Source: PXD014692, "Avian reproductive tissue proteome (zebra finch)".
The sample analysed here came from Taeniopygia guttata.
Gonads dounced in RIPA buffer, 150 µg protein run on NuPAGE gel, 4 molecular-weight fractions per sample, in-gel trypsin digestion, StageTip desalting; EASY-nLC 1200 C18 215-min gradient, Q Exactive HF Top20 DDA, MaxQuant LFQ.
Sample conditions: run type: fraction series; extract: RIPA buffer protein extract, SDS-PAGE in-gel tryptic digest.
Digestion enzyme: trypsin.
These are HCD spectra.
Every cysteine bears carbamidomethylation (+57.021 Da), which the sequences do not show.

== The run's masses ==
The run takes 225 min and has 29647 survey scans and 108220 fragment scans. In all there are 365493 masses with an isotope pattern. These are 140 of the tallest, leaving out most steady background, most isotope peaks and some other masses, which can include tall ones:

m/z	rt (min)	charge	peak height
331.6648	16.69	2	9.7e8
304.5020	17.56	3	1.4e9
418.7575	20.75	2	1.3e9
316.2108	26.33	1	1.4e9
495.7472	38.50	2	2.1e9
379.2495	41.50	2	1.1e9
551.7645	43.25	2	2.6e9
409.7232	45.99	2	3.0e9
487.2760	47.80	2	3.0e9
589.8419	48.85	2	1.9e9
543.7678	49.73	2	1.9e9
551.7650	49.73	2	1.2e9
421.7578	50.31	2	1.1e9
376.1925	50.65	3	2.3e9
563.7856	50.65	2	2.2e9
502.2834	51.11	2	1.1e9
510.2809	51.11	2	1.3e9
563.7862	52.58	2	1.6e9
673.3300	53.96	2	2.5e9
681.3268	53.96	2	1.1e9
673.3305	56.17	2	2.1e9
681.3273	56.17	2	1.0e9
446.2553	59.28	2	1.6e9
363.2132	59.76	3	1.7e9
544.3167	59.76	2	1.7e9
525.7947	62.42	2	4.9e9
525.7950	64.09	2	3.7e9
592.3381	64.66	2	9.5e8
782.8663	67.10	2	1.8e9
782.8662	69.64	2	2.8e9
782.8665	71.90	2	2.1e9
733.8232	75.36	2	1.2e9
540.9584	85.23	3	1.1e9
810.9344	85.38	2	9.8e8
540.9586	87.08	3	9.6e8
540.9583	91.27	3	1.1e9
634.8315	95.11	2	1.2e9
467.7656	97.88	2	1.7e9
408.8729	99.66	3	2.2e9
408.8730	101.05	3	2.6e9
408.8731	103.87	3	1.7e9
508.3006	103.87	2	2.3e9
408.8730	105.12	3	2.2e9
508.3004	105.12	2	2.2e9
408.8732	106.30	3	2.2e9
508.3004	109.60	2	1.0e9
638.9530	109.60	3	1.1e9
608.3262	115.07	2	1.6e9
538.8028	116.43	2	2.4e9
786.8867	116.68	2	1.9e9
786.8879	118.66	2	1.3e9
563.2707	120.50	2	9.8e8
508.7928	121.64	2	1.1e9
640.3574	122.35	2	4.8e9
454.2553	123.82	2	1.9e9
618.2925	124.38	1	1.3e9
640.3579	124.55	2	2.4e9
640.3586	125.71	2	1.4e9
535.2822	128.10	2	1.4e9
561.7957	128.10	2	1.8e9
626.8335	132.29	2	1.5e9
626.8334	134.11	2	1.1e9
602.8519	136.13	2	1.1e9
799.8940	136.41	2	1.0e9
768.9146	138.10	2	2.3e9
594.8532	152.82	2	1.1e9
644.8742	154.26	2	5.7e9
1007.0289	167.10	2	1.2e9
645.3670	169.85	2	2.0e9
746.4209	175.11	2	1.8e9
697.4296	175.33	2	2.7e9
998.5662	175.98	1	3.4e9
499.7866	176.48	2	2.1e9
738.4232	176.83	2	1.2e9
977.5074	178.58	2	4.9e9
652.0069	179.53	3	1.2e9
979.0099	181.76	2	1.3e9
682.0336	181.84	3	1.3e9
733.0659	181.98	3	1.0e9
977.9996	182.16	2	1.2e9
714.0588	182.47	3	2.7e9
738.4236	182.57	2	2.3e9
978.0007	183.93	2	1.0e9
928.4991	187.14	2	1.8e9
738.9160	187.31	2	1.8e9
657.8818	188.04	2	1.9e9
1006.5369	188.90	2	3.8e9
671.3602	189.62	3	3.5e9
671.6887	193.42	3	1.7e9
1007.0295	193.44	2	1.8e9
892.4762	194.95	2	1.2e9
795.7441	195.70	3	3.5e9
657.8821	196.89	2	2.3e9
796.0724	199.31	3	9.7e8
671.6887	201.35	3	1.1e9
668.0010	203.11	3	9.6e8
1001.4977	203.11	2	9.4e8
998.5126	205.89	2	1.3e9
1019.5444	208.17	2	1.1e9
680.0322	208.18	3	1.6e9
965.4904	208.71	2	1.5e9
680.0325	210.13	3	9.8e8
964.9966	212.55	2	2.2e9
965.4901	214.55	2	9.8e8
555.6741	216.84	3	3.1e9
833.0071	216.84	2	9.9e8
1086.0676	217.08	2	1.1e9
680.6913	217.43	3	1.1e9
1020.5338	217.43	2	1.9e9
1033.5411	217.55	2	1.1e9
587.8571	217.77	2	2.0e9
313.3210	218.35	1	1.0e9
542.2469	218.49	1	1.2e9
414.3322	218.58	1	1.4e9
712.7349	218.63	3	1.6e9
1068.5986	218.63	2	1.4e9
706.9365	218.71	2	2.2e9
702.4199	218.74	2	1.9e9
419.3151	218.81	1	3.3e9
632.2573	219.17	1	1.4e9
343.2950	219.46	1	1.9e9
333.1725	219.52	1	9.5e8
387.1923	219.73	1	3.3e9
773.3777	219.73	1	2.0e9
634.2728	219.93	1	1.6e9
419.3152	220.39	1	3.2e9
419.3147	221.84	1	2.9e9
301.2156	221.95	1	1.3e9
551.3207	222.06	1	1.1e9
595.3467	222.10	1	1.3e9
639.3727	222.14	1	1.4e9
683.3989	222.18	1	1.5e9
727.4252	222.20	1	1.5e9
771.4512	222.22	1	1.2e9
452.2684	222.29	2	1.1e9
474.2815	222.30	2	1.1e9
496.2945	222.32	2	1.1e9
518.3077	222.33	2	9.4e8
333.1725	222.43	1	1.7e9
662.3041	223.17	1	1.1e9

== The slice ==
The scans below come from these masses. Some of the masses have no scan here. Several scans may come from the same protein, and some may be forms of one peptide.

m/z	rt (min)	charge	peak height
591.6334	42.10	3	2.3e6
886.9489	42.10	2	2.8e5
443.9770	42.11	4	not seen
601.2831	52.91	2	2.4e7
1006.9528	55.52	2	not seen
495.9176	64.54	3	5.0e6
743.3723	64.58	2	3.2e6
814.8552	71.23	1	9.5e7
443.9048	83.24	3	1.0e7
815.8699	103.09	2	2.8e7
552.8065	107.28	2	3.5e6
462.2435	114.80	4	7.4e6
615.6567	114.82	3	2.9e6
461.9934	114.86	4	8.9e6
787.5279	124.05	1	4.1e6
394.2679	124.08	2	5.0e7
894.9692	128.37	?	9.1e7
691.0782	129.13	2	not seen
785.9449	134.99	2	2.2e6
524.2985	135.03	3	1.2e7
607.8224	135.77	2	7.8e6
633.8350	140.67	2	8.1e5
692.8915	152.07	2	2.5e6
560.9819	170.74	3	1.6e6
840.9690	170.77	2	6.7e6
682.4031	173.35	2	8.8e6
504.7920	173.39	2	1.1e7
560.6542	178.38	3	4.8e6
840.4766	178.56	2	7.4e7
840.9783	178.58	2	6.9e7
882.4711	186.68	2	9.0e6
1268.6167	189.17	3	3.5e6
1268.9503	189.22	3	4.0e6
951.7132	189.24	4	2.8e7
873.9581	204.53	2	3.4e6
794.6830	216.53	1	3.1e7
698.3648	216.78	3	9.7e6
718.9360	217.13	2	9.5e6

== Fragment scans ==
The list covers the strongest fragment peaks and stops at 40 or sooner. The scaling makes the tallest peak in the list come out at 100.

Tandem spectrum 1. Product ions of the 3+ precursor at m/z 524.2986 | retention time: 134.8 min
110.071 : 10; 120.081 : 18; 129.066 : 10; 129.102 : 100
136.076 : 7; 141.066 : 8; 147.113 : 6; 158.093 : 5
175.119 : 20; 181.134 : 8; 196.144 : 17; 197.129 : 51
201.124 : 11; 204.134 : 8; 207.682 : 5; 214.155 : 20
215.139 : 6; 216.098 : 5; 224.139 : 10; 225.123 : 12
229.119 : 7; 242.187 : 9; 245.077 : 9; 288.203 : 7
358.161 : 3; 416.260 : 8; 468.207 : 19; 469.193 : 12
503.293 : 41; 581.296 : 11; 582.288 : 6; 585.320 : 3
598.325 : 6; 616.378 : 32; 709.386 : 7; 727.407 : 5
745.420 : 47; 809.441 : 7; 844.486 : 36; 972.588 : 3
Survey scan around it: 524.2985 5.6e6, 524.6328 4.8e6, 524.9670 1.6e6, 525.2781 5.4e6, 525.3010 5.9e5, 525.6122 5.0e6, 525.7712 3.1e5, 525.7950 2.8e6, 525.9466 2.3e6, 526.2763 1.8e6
Possible sequences:
* QLEDLKVELSQLR (99%)
Interpreted peaks: 175.119 y1 | 288.203 y2 | 416.260 y3 | 503.293 y4 | 616.378 y5 | 745.420 y6 | 844.486 y7 | 972.588 y8 | 158.093 y1-NH3 | 224.139 b2-H2O | 225.123 b2-NH3 | 468.207 b4-H2O | 469.193 b4-NH3 | 581.296 b5-H2O | 709.386 b6-H2O | 809.441 b7-NH3 | 214.155 a2 | 201.124 LS internal | 216.098 SQ internal | 229.119 DL internal | 242.187 LK internal | 245.077 ED internal | 358.161 LED internal

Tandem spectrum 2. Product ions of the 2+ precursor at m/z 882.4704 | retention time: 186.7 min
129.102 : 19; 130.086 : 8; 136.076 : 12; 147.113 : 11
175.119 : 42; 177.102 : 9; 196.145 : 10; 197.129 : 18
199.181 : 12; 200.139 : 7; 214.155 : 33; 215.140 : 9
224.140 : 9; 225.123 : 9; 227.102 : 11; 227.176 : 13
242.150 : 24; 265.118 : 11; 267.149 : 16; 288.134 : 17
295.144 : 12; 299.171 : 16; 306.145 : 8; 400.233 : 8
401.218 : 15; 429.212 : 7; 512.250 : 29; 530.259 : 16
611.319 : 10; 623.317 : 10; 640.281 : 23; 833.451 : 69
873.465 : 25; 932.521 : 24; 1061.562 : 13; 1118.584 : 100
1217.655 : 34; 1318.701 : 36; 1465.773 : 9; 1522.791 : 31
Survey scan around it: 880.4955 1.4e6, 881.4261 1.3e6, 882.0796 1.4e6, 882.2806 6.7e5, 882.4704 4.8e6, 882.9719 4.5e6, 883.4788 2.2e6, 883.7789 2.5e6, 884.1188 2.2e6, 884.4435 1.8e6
Possible sequences:
* QLGFTVGEVPISFVDR (99%)
Interpreted peaks: 175.119 y1 | 623.317 y5 | 833.451 y7 | 932.521 y8 | 1061.562 y9 | 1118.584 y10 | 1217.655 y11 | 1318.701 y12 | 1465.773 y13 | 1522.791 y14 | 242.150 b2 | 299.171 b3 | 224.140 b2-H2O | 225.123 b2-NH3 | 429.212 b4-NH3 | 530.259 b5-NH3 | 214.155 a2 | 873.465 precursor-H2O 2+ | 197.129 VP internal | 288.134 GFT-H2O internal | 306.145 GFT internal

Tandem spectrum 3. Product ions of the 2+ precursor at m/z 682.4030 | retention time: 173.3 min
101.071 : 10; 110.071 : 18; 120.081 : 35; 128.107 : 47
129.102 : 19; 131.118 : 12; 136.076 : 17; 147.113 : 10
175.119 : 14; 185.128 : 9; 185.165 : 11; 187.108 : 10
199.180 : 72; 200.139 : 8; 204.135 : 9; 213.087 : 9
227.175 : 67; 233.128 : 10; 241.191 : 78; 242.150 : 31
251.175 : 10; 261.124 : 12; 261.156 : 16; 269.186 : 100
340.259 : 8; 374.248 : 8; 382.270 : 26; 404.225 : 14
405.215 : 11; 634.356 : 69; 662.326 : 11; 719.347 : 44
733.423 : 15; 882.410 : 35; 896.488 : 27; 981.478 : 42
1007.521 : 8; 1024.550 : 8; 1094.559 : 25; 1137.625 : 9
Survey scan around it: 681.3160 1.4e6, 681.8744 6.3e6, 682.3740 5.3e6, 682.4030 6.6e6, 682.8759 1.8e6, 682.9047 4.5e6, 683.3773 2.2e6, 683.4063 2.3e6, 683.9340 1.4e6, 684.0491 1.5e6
Possible sequences:
* LILQYVPYIGGK (99%)
Interpreted peaks: 147.113 y1 | 204.135 y2 | 261.156 y3 | 634.356 y6 | 733.423 y7 | 896.488 y8 | 1024.550 y9 | 1137.625 y10 | 227.175 b2 | 340.259 b3 | 129.102 y1-H2O | 187.108 y2-NH3 | 1007.521 y9-NH3 | 199.180 a2 | 405.215 LQY internal | 101.071 immonium Q | 136.076 immonium Y

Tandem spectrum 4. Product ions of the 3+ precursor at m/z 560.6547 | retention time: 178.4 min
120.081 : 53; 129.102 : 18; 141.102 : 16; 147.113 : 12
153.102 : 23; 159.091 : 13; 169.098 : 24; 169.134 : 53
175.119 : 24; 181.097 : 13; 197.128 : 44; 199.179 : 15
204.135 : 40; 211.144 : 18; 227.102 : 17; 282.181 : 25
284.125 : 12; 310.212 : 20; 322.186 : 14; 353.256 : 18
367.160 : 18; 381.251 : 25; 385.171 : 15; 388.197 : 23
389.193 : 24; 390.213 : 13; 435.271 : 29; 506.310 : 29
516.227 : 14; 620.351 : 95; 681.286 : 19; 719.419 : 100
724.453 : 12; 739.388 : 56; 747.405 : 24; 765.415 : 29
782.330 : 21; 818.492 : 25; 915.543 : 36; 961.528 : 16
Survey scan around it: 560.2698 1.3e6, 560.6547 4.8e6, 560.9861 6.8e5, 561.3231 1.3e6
Possible sequences:
* APLVPEGTPVVNALFR (99%)
Interpreted peaks: 175.119 y1 | 322.186 y2 | 435.271 y3 | 506.310 y4 | 620.351 y5 | 719.419 y6 | 818.492 y7 | 915.543 y8 | 169.098 b2 | 282.181 b3 | 381.251 b4 | 765.415 b8 | 961.528 b10 | 747.405 b8-H2O | 141.102 a2 | 353.256 a4 | 169.134 VP-CO internal | 197.128 VP internal | 211.144 PL internal | 227.102 PE internal | 284.125 PEG internal | 310.212 PLV internal | 385.171 PEGT internal | 120.081 immonium F

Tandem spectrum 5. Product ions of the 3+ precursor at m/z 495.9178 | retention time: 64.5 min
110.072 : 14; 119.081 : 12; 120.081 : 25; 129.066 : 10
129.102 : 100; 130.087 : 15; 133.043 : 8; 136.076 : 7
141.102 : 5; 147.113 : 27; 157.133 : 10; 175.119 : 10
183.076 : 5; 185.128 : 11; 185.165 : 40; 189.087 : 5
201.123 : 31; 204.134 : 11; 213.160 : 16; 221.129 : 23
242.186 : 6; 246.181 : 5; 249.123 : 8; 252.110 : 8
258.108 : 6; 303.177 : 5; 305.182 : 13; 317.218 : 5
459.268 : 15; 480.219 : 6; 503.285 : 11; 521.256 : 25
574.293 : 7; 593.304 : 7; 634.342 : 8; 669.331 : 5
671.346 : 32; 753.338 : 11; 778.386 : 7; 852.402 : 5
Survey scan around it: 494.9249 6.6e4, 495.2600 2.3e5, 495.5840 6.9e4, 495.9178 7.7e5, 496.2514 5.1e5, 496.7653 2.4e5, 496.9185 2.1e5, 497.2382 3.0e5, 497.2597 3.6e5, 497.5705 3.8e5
Possible sequences:
* DLNHICVISETGK (99%)
Interpreted peaks: 147.113 y1 | 204.134 y2 | 305.182 y3 | 521.256 y5 | 634.342 y6 | 480.219 b4 | 593.304 b5 | 753.338 b6 | 852.402 b7 | 129.102 y1-H2O | 130.087 y1-NH3 | 201.123 a2 | 110.072 immonium H | 133.043 immonium C(cam)

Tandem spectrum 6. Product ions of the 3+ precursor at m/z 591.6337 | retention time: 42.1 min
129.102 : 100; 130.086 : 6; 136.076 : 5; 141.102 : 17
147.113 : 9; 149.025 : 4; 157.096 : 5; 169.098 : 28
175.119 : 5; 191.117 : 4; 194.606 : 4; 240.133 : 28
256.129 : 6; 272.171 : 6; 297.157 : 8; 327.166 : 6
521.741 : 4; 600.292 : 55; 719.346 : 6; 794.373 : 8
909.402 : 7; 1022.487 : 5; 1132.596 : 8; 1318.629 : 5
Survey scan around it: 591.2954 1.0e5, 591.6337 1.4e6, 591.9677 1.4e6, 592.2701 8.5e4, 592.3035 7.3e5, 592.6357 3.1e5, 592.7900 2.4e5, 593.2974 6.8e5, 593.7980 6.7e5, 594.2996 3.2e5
Possible sequences:
* KSPAAPAQLN(deam)GHPCAPR (98%)
Interpreted peaks: 175.119 y1 | 272.171 y2 | 600.292 y5 | 794.373 y7 | 909.402 y8 | 1022.487 y9 | 1318.629 y12 | 157.096 b3 2+ | 240.133 PAA internal | 256.129 SPA internal | 297.157 PAQ internal | 327.166 SPAA internal

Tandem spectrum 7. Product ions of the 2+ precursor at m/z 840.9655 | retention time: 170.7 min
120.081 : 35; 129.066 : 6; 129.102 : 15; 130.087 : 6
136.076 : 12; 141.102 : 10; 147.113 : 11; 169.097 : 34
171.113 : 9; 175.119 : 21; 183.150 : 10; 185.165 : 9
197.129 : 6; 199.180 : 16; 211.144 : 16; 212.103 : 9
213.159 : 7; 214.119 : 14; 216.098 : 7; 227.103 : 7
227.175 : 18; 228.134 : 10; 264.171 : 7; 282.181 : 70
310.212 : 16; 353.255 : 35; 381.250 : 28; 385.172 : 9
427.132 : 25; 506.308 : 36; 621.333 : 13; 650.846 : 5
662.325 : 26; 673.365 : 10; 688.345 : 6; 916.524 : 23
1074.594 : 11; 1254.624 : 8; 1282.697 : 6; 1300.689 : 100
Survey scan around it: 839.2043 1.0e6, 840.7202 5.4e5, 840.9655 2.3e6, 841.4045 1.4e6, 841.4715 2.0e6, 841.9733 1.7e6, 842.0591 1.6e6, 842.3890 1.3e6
Compared with scan 4, the neutral mass is about 0.97 Da heavier. Shared peaks include that scan's b2, b3, b4, y1 and y4. Shifted by that mass: that scan's y5 to 621.333, y8 to 916.524.
Possible sequences:
* APLVPEGTPVVN(deam)ALFR (99%)
Interpreted peaks: 175.119 y1 | 506.308 y4 | 621.333 y5 | 916.524 y8 | 1074.594 y10 | 1300.689 y12 | 650.846 y12 2+ | 169.097 b2 | 282.181 b3 | 381.250 b4 | 264.171 b3-H2O | 141.102 a2 | 353.255 a4 | 183.150 PL-CO internal | 185.165 LV-CO internal | 197.129 VP internal | 211.144 PL internal | 213.159 LV internal | 227.103 PE internal | 310.212 PLV internal | 385.172 PEGT internal | 120.081 immonium F

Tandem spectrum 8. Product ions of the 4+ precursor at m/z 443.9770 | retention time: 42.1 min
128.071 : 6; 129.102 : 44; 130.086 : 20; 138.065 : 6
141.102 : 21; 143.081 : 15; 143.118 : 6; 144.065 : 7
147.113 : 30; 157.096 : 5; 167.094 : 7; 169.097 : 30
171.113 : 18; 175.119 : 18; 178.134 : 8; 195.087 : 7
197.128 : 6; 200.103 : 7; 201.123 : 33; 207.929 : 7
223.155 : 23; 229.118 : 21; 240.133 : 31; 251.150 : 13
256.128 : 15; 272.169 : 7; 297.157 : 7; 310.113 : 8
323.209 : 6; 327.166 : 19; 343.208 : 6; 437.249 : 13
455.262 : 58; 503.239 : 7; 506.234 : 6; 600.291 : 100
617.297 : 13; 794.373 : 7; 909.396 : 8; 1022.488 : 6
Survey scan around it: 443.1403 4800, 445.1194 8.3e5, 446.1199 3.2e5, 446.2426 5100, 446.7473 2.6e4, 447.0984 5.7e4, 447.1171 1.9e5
The same neutral mass as scan 6, at another charge and at about the same time. Recurring here: that scan's b3 2+, y1, y2, y5, y7, y8 and y9.
Possible sequences:
* KSPAAPAQLN(deam)GHPCAPR (98%)
Interpreted peaks: 175.119 y1 | 272.169 y2 | 343.208 y3 | 503.239 y4 | 600.291 y5 | 794.373 y7 | 909.396 y8 | 1022.488 y9 | 157.096 b3 2+ | 455.262 b5 | 437.249 b5-H2O | 240.133 PAA internal | 256.128 SPA internal | 297.157 PAQ internal | 310.113 N(deam)GH internal | 327.166 SPAA internal

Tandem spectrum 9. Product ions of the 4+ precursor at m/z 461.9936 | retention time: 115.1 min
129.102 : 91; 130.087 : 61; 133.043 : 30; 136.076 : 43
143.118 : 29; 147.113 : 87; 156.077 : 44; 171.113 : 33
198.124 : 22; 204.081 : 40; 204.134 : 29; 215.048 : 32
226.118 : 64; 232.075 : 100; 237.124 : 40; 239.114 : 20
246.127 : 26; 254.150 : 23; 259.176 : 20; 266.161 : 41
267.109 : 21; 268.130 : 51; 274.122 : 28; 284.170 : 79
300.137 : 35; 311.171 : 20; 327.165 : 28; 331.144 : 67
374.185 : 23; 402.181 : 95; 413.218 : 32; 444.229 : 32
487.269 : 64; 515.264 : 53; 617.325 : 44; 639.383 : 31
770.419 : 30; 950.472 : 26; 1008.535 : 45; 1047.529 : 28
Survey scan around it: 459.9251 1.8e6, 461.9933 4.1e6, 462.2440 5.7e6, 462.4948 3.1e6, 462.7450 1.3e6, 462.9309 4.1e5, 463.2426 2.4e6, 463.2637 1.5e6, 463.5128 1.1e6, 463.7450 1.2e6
Possible sequences:
* ACLGLPPQTHMLLEHK (99%)
Interpreted peaks: 147.113 y1 | 284.170 y2 | 413.218 y3 | 639.383 y5 | 770.419 y6 | 1008.535 y8 | 617.325 y10 2+ | 232.075 b2 | 402.181 b4 | 515.264 b5 | 129.102 y1-H2O | 130.087 y1-NH3 | 266.161 y2-H2O | 204.081 a2 | 374.185 a4 | 487.269 a5 | 143.118 LG-CO internal | 171.113 LG internal | 198.124 PQ-CO internal | 226.118 PQ internal | 239.114 TH internal | 246.127 CL-CO internal | 267.109 EH internal | 274.122 CL internal | 327.165 PQT internal | 331.144 CLG internal | 444.229 CLGL internal | 133.043 immonium C(cam)

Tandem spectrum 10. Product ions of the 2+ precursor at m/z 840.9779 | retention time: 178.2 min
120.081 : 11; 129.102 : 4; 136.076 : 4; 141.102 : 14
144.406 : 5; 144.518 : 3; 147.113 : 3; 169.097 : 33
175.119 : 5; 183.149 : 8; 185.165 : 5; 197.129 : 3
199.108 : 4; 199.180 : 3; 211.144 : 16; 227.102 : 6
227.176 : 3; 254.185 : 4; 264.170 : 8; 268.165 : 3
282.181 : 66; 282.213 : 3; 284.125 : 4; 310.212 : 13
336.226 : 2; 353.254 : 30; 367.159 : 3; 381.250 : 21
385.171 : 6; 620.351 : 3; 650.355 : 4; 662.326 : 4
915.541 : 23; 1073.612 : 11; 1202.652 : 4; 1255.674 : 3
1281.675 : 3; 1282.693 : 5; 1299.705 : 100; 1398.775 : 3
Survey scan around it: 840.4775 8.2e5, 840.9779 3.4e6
Possible sequences:
* APLVPEGTPVVNALFR picked at isotope +1 (99%)
Interpreted peaks: 175.119 y1 | 620.351 y5 | 915.541 y8 | 1073.612 y10 | 1202.652 y11 | 1299.705 y12 | 650.355 y12 2+ | 1398.775 y13 | 169.097 b2 | 282.181 b3 | 381.250 b4 | 264.170 b3-H2O | 141.102 a2 | 254.185 a3 | 353.254 a4 | 183.149 PL-CO internal | 197.129 VP internal | 199.108 TP internal | 211.144 PL internal | 227.102 PE internal | 284.125 PEG internal | 310.212 PLV internal | 385.171 PEGT internal | 120.081 immonium F

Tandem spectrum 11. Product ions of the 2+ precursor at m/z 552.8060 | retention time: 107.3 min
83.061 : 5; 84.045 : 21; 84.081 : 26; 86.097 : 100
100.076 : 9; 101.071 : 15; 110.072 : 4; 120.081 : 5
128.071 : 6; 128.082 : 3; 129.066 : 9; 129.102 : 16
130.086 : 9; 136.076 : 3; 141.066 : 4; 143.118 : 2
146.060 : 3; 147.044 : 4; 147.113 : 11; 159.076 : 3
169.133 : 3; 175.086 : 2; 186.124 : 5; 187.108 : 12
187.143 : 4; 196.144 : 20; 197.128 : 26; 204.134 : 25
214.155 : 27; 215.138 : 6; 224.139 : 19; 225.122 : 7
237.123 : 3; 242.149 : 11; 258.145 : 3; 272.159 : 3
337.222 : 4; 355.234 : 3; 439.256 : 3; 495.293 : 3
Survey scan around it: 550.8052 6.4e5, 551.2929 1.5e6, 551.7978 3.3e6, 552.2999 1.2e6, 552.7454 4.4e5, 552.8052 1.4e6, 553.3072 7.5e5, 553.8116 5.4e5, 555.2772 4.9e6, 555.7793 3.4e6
Possible sequences: no confident match

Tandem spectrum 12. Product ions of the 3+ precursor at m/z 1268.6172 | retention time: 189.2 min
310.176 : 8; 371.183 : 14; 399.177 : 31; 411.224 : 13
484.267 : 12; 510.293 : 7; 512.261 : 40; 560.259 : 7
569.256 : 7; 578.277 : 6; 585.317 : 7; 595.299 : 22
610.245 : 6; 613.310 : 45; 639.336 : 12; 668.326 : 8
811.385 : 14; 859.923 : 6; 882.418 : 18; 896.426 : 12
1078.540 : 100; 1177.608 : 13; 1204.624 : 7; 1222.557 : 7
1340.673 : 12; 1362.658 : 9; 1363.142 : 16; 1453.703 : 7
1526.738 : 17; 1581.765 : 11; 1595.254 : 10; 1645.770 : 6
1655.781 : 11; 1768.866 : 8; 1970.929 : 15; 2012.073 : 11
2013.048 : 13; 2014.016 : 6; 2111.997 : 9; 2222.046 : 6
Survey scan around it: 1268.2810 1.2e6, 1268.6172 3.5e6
Possible sequences:
* GHGFITPADGGPDIFVHISDIEGEYVPVAGDEVTYK picked at isotope +2 (99%)
Interpreted peaks: 310.176 y2 | 411.224 y3 | 510.293 y4 | 639.336 y5 | 811.385 y7 | 882.418 y8 | 1078.540 y10 | 1177.608 y11 | 1340.673 y12 | 1526.738 y14 | 1655.781 y15 | 1768.866 y16 | 1970.929 y18 | 1453.703 y27 2+ | 1595.254 y30 2+ | 399.177 b4 | 512.261 b5 | 613.310 b6 | 896.426 b9 | 1222.557 b13 | 668.326 b14 2+ | 1581.765 b16 | 859.923 b17 2+ | 1362.658 b26 2+ | 595.299 b6-H2O | 371.183 a4 | 484.267 a5 | 585.317 a6 | 569.256 PVAGDE internal

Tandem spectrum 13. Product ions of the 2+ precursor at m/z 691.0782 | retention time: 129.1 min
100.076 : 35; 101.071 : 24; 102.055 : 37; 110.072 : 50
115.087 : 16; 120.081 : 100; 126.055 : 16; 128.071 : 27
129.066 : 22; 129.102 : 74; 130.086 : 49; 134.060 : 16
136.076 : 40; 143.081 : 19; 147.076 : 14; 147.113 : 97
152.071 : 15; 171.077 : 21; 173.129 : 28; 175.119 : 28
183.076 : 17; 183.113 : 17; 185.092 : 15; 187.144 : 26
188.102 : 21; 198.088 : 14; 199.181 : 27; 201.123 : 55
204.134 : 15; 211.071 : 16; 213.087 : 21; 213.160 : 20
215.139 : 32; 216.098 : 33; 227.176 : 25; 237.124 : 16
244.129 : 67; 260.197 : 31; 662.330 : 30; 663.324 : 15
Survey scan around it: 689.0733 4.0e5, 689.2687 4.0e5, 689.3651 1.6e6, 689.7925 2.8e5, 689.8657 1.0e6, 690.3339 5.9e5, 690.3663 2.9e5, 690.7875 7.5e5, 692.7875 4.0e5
Possible sequences: no confident match

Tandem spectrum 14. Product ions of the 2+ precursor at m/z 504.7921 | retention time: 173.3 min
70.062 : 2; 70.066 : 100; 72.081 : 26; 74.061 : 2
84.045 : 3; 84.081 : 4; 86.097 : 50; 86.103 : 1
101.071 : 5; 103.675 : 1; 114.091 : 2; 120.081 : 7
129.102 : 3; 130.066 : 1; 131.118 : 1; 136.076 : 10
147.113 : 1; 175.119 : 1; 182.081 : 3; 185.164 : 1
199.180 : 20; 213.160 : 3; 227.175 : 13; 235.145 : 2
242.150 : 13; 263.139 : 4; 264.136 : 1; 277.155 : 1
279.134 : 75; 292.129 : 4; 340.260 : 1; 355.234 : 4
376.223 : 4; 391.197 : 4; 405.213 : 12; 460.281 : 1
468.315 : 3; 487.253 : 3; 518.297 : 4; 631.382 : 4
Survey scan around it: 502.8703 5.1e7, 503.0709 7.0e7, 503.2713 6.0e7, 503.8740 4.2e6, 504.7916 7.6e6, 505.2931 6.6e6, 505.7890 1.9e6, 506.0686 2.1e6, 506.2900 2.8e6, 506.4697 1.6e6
Compared with scan 3, the neutral mass is about 355.22 Da lighter. Recurring here: that scan's b2 and b3. Shifted by that mass: that scan's y6 to 279.134 (y2 here).
Possible sequences:
* LILQYVPY (98%)
Interpreted peaks: 182.081 y1 | 279.134 y2 | 227.175 b2 | 340.260 b3 | 468.315 b4 | 631.382 b5 | 199.180 a2 | 235.145 YV-CO internal | 242.150 LQ internal | 263.139 YV internal | 264.136 QY-CO internal | 292.129 QY internal | 355.234 ILQ internal | 391.197 QYV internal | 405.213 LQY internal | 518.297 ILQY internal | 70.066 immonium P | 72.081 immonium V | 84.045 immonium Q-NH3 | 86.097 immonium L/I | 101.071 immonium Q | 136.076 immonium Y

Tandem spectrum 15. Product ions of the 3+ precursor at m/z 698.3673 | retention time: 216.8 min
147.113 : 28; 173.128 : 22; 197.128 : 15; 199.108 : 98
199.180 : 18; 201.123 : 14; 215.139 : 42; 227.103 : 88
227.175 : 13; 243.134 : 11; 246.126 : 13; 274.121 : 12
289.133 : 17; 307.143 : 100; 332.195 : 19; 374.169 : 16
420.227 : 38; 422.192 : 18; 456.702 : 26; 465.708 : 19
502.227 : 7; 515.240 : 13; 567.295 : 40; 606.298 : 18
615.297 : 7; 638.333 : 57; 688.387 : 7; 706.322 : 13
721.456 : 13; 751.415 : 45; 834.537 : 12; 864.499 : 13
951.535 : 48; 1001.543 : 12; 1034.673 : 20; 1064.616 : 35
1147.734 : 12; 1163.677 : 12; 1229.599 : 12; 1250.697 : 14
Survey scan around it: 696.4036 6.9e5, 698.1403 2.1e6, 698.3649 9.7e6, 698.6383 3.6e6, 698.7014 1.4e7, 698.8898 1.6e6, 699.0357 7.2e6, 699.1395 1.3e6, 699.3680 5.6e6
Possible sequences:
* PEFQGFHSVLSILAFLCK (99%)
Interpreted peaks: 147.113 y1 | 307.143 y2 | 420.227 y3 | 567.295 y4 | 638.333 y5 | 751.415 y6 | 864.499 y7 | 951.535 y8 | 1064.616 y9 | 1163.677 y10 | 227.103 b2 | 374.169 b3 | 502.227 b4 | 706.322 b6 | 422.192 b7 2+ | 465.708 b8 2+ | 515.240 b9 2+ | 1229.599 b11 | 615.297 b11 2+ | 289.133 y2-H2O | 456.702 b8-H2O 2+ | 606.298 b11-H2O 2+ | 199.108 a2 | 173.128 LS-CO internal | 199.180 IL-CO internal | 201.123 LS internal | 227.175 IL internal | 246.126 LC-CO internal | 274.121 LC internal | 332.195 LAF internal

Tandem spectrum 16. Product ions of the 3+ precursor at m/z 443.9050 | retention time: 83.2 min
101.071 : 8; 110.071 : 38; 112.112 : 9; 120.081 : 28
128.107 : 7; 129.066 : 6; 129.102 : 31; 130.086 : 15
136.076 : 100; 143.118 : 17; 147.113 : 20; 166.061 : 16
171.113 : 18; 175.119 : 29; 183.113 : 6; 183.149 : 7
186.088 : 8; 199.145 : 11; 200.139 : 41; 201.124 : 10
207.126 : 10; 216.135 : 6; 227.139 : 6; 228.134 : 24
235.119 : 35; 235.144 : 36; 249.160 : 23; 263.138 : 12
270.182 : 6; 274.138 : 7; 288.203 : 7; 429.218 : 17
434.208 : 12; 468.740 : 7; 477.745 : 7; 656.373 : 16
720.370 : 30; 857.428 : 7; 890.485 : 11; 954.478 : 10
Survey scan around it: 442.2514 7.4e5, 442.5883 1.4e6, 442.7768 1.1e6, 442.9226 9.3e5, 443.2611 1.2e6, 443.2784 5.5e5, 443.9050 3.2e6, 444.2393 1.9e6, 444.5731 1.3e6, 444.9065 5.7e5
Possible sequences:
* VYIPHGLIM(ox)DR (99%)
Interpreted peaks: 175.119 y1 | 720.370 y6 | 857.428 y7 | 429.218 y7 2+ | 954.478 y8 | 477.745 y8 2+ | 263.138 b2 | 656.373 y6-CH4SO | 890.485 y8-CH4SO | 468.740 y8-H2O 2+ | 235.144 a2 | 143.118 GL-CO internal | 171.113 GL internal | 207.126 PH-CO internal | 235.119 PH internal | 110.071 immonium H | 136.076 immonium Y

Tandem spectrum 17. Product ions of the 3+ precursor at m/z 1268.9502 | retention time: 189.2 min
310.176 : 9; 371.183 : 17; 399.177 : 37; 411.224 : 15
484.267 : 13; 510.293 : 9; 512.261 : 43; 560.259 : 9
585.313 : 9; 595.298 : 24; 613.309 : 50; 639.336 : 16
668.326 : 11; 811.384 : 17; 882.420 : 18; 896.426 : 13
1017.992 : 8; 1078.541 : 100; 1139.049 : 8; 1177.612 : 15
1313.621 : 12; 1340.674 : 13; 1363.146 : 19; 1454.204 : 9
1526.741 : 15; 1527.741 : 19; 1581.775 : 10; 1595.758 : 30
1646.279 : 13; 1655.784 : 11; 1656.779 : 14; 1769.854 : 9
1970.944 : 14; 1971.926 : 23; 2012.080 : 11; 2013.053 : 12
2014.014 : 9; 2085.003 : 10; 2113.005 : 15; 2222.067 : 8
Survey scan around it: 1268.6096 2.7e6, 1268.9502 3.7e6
Possible sequences:
* GHGFITPADGGPDIFVHISDIEGEYVPVAGDEVTYK picked at isotope +3 (99%)
Interpreted peaks: 310.176 y2 | 411.224 y3 | 510.293 y4 | 639.336 y5 | 811.384 y7 | 882.420 y8 | 1078.541 y10 | 1177.612 y11 | 1340.674 y12 | 1526.741 y14 | 1655.784 y15 | 399.177 b4 | 512.261 b5 | 613.309 b6 | 896.426 b9 | 668.326 b14 2+ | 1581.775 b16 | 595.298 b6-H2O | 371.183 a4 | 484.267 a5 | 585.313 a6 | 1527.741 y14 iso1 | 1656.779 y15 iso1

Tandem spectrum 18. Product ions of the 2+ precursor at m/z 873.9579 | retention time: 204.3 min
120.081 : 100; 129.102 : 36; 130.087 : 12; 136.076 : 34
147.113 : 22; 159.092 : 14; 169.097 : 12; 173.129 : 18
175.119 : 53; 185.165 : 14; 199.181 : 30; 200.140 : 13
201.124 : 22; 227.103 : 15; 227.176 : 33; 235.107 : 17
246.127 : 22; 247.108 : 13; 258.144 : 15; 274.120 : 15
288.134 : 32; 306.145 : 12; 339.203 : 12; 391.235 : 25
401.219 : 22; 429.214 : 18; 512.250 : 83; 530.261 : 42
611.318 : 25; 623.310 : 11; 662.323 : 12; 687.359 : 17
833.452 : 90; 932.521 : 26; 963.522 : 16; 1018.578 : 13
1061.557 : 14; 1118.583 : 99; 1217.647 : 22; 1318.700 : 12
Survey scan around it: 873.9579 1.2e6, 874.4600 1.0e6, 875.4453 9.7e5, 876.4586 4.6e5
Compared with scan 2, this peptide measures about 17.03 Da lighter. Recurring here: scan 2's y1, y5, y7, y8, y9, y10, y11 and y12.
Possible sequences:
* (pyro)-QLGFTVGEVPISFVDR (99%)
Interpreted peaks: 175.119 y1 | 623.310 y5 | 833.452 y7 | 932.521 y8 | 1061.557 y9 | 1118.583 y10 | 1217.647 y11 | 1318.700 y12 | 429.214 b4 | 530.261 b5 | 512.250 b5-H2O | 611.318 b6-H2O | 401.219 a4 | 173.129 TV-CO internal | 201.124 TV internal | 235.107 SF internal | 258.144 TVG internal | 288.134 GFT-H2O internal | 306.145 GFT internal | 120.081 immonium F

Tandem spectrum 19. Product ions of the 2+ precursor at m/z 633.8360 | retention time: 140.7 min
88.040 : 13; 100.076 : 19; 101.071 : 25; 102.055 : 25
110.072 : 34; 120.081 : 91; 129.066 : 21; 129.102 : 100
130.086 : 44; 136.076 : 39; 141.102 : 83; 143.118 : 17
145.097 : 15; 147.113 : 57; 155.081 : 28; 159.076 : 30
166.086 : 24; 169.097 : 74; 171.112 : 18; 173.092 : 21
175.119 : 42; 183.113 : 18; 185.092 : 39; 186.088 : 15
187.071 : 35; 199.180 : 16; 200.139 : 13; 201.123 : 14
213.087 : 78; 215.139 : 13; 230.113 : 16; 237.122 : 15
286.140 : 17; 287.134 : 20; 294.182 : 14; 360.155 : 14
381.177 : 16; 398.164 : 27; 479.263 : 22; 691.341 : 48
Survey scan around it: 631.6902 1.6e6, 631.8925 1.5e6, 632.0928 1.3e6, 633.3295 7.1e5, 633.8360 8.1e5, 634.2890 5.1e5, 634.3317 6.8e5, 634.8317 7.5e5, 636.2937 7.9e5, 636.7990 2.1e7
Possible sequences: unidentified

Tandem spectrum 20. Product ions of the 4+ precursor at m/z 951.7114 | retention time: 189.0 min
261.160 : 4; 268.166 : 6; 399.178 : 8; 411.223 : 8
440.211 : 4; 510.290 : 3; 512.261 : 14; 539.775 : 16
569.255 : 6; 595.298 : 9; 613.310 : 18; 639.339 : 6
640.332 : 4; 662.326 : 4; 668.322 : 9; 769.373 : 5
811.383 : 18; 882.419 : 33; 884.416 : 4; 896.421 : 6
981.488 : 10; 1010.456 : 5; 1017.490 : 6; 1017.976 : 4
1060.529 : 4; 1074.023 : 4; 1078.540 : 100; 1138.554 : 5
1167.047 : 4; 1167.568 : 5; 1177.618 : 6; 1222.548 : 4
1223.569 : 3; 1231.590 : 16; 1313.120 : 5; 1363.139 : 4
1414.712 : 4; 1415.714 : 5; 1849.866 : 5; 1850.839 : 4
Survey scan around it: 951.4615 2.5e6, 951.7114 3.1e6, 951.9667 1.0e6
Possible sequences:
* GHGFITPADGGPDIFVHISDIEGEYVPVAGDEVTYK picked at isotope +2 (99%)
Interpreted peaks: 411.223 y3 | 510.290 y4 | 639.339 y5 | 811.383 y7 | 882.419 y8 | 981.488 y9 | 1078.540 y10 | 539.775 y10 2+ | 1177.618 y11 | 399.178 b4 | 512.261 b5 | 613.310 b6 | 896.421 b9 | 1222.548 b13 | 668.322 b14 2+ | 1017.490 b20 2+ | 1074.023 b21 2+ | 1138.554 b22 2+ | 1231.590 b24 2+ | 1313.120 b25 2+ | 1060.529 y10-H2O | 662.326 y12-NH3 2+ | 595.298 b6-H2O | 261.160 FI internal | 268.166 PVA internal | 440.211 PVAGD internal | 569.255 PVAGDE internal

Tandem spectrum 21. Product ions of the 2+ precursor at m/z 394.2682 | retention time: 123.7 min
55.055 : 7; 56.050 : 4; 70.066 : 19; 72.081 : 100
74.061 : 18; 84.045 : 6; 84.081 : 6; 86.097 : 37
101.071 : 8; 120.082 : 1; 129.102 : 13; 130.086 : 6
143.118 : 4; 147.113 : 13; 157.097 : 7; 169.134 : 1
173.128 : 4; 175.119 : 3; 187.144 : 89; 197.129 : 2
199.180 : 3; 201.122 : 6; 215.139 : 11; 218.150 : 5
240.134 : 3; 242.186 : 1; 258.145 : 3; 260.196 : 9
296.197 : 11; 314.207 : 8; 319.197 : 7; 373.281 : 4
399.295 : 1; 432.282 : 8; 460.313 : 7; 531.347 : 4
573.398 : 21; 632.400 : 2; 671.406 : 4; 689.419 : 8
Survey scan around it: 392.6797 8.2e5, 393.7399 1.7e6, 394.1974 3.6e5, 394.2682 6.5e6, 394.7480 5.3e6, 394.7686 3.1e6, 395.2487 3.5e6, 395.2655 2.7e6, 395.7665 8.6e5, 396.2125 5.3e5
Possible sequences:
* TLLSLLK (85%)
* TLISLLK (10%)
I/L variants: identical fragment masses.
Interpreted peaks (first sequence): 147.113 y1 | 260.196 y2 | 373.281 y3 | 460.313 y4 | 573.398 y5 | 215.139 b2 | 129.102 y1-H2O | 130.086 y1-NH3 | 242.186 y2-H2O | 197.129 b2-H2O | 74.061 a1 | 187.144 a2 | 173.128 LS-CO internal | 201.122 LS internal | 296.197 LLS-H2O internal | 314.207 LLS internal | 84.081 immonium K-NH3 | 86.097 immonium L/I

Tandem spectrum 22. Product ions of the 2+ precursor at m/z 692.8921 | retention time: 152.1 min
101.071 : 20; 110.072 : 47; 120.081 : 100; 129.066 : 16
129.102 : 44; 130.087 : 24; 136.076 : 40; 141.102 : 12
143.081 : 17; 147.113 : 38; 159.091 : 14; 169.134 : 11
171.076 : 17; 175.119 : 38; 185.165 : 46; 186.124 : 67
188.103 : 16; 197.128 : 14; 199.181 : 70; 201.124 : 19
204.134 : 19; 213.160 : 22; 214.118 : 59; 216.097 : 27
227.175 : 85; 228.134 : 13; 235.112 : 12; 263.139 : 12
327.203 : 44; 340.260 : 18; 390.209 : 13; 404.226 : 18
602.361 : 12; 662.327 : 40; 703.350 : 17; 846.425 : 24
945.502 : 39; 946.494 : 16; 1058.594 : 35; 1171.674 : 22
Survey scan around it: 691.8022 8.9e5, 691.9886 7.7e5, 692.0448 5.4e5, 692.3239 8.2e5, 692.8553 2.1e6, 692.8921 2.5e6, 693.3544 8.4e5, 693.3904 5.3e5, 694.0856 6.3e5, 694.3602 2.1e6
Possible sequences:
* NVLIVEDIVGTGR (99%)
Interpreted peaks: 175.119 y1 | 390.209 y4 | 602.361 y6 | 846.425 y8 | 945.502 y9 | 1058.594 y10 | 1171.674 y11 | 214.118 b2 | 327.203 b3 | 186.124 a2 | 216.097 GTG internal

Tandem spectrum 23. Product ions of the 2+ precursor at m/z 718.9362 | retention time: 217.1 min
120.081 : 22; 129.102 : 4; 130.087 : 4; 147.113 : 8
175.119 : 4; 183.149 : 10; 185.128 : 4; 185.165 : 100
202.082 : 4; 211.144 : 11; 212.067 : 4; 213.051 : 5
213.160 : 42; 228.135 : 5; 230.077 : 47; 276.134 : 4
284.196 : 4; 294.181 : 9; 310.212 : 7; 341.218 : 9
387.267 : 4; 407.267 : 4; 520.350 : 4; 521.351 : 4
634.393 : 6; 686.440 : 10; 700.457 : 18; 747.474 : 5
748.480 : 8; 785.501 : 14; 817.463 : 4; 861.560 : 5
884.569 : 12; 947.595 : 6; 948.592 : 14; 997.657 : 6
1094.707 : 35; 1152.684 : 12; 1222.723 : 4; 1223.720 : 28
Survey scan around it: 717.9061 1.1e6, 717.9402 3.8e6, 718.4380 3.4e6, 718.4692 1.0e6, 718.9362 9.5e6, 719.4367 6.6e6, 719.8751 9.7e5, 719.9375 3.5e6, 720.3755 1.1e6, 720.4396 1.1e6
Possible sequences:
* DNLPLVVWLLVR (99%)
Interpreted peaks: 175.119 y1 | 387.267 y3 | 686.440 y5 | 785.501 y6 | 884.569 y7 | 997.657 y8 | 1094.707 y9 | 230.077 b2 | 212.067 b2-H2O | 213.051 b2-NH3 | 202.082 a2 | 310.212 PLV internal

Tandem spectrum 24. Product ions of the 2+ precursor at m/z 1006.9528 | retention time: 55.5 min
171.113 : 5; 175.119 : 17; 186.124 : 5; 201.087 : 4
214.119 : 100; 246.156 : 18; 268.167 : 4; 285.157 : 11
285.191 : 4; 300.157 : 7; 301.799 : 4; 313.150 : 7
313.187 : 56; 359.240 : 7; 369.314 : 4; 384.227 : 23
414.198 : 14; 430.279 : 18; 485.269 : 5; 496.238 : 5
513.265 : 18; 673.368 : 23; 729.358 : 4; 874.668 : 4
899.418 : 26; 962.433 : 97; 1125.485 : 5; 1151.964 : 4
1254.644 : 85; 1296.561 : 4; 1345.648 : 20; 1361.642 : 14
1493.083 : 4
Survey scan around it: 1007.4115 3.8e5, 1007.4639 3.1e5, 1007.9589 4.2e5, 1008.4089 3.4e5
Possible sequences: unknown

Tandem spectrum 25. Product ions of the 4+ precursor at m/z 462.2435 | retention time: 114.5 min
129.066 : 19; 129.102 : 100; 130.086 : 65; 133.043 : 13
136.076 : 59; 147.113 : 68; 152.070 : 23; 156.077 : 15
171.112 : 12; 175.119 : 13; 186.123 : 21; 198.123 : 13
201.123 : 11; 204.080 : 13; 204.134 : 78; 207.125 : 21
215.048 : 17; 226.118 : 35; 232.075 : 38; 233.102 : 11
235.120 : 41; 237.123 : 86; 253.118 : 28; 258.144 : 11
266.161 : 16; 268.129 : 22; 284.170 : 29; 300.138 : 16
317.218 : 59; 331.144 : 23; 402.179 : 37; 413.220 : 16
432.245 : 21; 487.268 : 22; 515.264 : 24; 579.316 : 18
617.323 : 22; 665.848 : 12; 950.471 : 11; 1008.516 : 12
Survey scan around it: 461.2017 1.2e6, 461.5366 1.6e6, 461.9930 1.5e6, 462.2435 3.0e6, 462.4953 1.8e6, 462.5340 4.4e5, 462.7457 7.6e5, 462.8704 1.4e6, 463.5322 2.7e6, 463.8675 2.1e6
Possible sequences:
* ACLGLPPQTHMLLEHK picked at isotope +1 (99%)
Interpreted peaks: 147.113 y1 | 284.170 y2 | 413.220 y3 | 1008.516 y8 | 617.323 y10 2+ | 665.848 y11 2+ | 232.075 b2 | 402.179 b4 | 515.264 b5 | 129.102 y1-H2O | 130.086 y1-NH3 | 266.161 y2-H2O | 204.080 a2 | 487.268 a5 | 331.144 CLG internal | 133.043 immonium C(cam)

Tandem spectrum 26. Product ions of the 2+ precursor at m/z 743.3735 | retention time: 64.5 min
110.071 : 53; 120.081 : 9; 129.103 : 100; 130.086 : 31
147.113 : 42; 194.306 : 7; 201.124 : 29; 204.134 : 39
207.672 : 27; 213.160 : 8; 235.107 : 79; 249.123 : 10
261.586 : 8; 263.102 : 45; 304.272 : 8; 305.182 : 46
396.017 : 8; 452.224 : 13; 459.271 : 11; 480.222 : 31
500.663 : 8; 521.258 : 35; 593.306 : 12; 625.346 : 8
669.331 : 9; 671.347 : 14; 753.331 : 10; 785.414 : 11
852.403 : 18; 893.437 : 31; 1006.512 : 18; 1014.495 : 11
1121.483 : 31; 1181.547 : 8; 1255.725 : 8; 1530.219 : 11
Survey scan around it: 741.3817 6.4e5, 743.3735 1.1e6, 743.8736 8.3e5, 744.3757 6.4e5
The same neutral mass as scan 5, at another charge and at about the same time. The peaks in common include scan 5's b4, b5, b6, b7, y1, y2, y3 and y5.
Possible sequences:
* DLNHICVISETGK (99%)
Interpreted peaks: 147.113 y1 | 204.134 y2 | 305.182 y3 | 521.258 y5 | 893.437 y8 | 1006.512 y9 | 480.222 b4 | 593.306 b5 | 753.331 b6 | 852.403 b7 | 1181.547 b10 | 129.103 y1-H2O | 130.086 y1-NH3 | 201.124 a2 | 452.224 a4 | 213.160 VI internal | 110.071 immonium H

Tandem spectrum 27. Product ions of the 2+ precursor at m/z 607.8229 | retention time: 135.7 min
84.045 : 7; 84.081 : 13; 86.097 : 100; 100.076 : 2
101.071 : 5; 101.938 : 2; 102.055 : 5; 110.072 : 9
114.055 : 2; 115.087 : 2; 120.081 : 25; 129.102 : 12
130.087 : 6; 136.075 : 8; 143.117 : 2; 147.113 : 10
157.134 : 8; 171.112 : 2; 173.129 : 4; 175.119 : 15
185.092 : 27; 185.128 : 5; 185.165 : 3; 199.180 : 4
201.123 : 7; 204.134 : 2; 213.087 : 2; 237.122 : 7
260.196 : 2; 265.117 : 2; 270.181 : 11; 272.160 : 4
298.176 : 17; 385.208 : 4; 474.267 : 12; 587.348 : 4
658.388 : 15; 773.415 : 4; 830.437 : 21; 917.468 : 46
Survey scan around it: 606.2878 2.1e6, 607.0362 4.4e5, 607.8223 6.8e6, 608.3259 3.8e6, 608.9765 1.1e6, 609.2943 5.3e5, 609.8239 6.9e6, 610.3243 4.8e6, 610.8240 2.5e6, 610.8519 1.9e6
Possible sequences:
* (ac)-AALSGDALGLER (99%)
Interpreted peaks: 175.119 y1 | 474.267 y4 | 587.348 y5 | 658.388 y6 | 773.415 y7 | 830.437 y8 | 917.468 y9 | 114.055 b1 | 185.092 b2 | 298.176 b3 | 385.208 b4 | 270.181 a3 | 143.117 LG-CO internal | 157.134 AL-CO internal | 171.112 LG internal | 173.129 LS-CO internal | 185.128 AL internal | 201.123 LS internal | 272.160 ALS internal | 84.045 immonium E-H2O | 86.097 immonium L/I | 102.055 immonium E

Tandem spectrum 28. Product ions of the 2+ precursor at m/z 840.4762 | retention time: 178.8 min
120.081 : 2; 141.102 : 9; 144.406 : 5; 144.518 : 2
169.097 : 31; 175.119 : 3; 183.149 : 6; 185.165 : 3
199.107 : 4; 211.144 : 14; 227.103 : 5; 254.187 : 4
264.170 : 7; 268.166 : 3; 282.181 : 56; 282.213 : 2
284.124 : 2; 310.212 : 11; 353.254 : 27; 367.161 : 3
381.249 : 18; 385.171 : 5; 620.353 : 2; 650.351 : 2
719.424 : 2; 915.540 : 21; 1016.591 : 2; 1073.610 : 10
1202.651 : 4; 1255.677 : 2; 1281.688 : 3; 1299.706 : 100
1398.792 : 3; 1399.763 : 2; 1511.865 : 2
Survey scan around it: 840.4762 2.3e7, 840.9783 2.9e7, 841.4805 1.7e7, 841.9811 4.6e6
Same neutral mass as scan 4, in a different charge state and at about the same time. The peaks in common include that scan's b2, b3, b4, y1, y5, y6 and y8.
Possible sequences:
* APLVPEGTPVVNALFR (99%)
Interpreted peaks: 175.119 y1 | 620.353 y5 | 719.424 y6 | 915.540 y8 | 1016.591 y9 | 1073.610 y10 | 1202.651 y11 | 1299.706 y12 | 650.351 y12 2+ | 1511.865 y14 | 169.097 b2 | 282.181 b3 | 381.249 b4 | 1281.688 y12-H2O | 264.170 b3-H2O | 141.102 a2 | 254.187 a3 | 353.254 a4 | 183.149 PL-CO internal | 199.107 TP internal | 211.144 PL internal | 227.103 PE internal | 284.124 PEG internal | 310.212 PLV internal | 385.171 PEGT internal | 120.081 immonium F

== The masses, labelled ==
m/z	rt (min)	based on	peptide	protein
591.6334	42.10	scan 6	KSPAAPAQLN(deam)GHPCAPR	ISYNA1
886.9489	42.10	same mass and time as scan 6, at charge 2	KSPAAPAQLN(deam)GHPCAPR	ISYNA1
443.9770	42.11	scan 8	KSPAAPAQLN(deam)GHPCAPR	ISYNA1
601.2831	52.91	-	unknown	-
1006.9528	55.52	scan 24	unknown	-
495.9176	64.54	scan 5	DLNHICVISETGK	HPRT1
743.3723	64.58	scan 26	DLNHICVISETGK	HPRT1
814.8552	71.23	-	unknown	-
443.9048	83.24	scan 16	VYIPHGLIM(ox)DR	HPRT1
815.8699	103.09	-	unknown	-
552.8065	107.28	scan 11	unknown	-
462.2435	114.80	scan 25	ACLGLPPQTHMLLEHK picked at isotope +1	ISYNA1
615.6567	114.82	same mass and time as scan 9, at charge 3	ACLGLPPQTHMLLEHK	ISYNA1
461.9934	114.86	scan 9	ACLGLPPQTHMLLEHK	ISYNA1
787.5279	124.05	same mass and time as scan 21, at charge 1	TLLSLLK	HPRT1
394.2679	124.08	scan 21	TLLSLLK	HPRT1
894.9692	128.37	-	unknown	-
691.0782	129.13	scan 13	unknown	-
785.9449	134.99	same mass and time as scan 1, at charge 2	QLEDLKVELSQLR	RPL35
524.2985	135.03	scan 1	QLEDLKVELSQLR	RPL35
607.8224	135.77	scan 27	(ac)-AALSGDALGLER	Lin-7 homolog B, crumbs cell polarity complex component (A0A674H7F6)
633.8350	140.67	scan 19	unknown	-
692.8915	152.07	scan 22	NVLIVEDIVGTGR	a variant or close relative of HPRT1
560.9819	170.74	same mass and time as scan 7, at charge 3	APLVPEGTPVVN(deam)ALFR	ISYNA1
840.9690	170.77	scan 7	APLVPEGTPVVN(deam)ALFR	ISYNA1
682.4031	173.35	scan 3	LILQYVPYIGGK	Putative ubiquinol-cytochrome c reductase variant 1 (B5G088)
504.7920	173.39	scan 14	LILQYVPY	Putative ubiquinol-cytochrome c reductase variant 1 (B5G088)
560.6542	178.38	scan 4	APLVPEGTPVVNALFR	ISYNA1
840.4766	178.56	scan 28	APLVPEGTPVVNALFR	ISYNA1
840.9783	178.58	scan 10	APLVPEGTPVVNALFR picked at isotope +1	ISYNA1
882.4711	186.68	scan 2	QLGFTVGEVPISFVDR	DPM1
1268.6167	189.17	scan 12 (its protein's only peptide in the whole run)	GHGFITPADGGPDIFVHISDIEGEYVPVAGDEVTYK picked at isotope +2	CARHSP1 (rests on one peptide)
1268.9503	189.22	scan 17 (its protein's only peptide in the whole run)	GHGFITPADGGPDIFVHISDIEGEYVPVAGDEVTYK picked at isotope +3	CARHSP1 (rests on one peptide)
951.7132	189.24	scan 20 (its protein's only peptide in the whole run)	GHGFITPADGGPDIFVHISDIEGEYVPVAGDEVTYK picked at isotope +2	CARHSP1 (rests on one peptide)
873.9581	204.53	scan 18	(pyro)-QLGFTVGEVPISFVDR	DPM1
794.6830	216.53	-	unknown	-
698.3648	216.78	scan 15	PEFQGFHSVLSILAFLCK	ISYNA1
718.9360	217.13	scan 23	DNLPLVVWLLVR	DPM1

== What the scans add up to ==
- Scans 2, 18 and 23: 2 peptides of Dolichol-phosphate mannosyltransferase subunit 1 (DPM1, H0ZEA1). These scans cover residues 400-411 and 581-596 of its 622 residues.
- Scans 3 and 14: 2 peptides of Putative ubiquinol-cytochrome c reductase variant 1 (B5G088). These scans cover residues 40-51 of its 56 residues.
- Scans 4, 6, 7, 8, 9, 10, 15, 25 and 28: 4 peptides of inositol-3-phosphate synthase (ISYNA1, A0A674GMR1). These scans cover residues 469-502, 513-528 and 552-568 of its 580 residues.
- Scans 5, 16, 21, 22 and 26: 4 peptides of Hypoxanthine phosphoribosyltransferase (HPRT1, H0YXL9) or of its close relatives.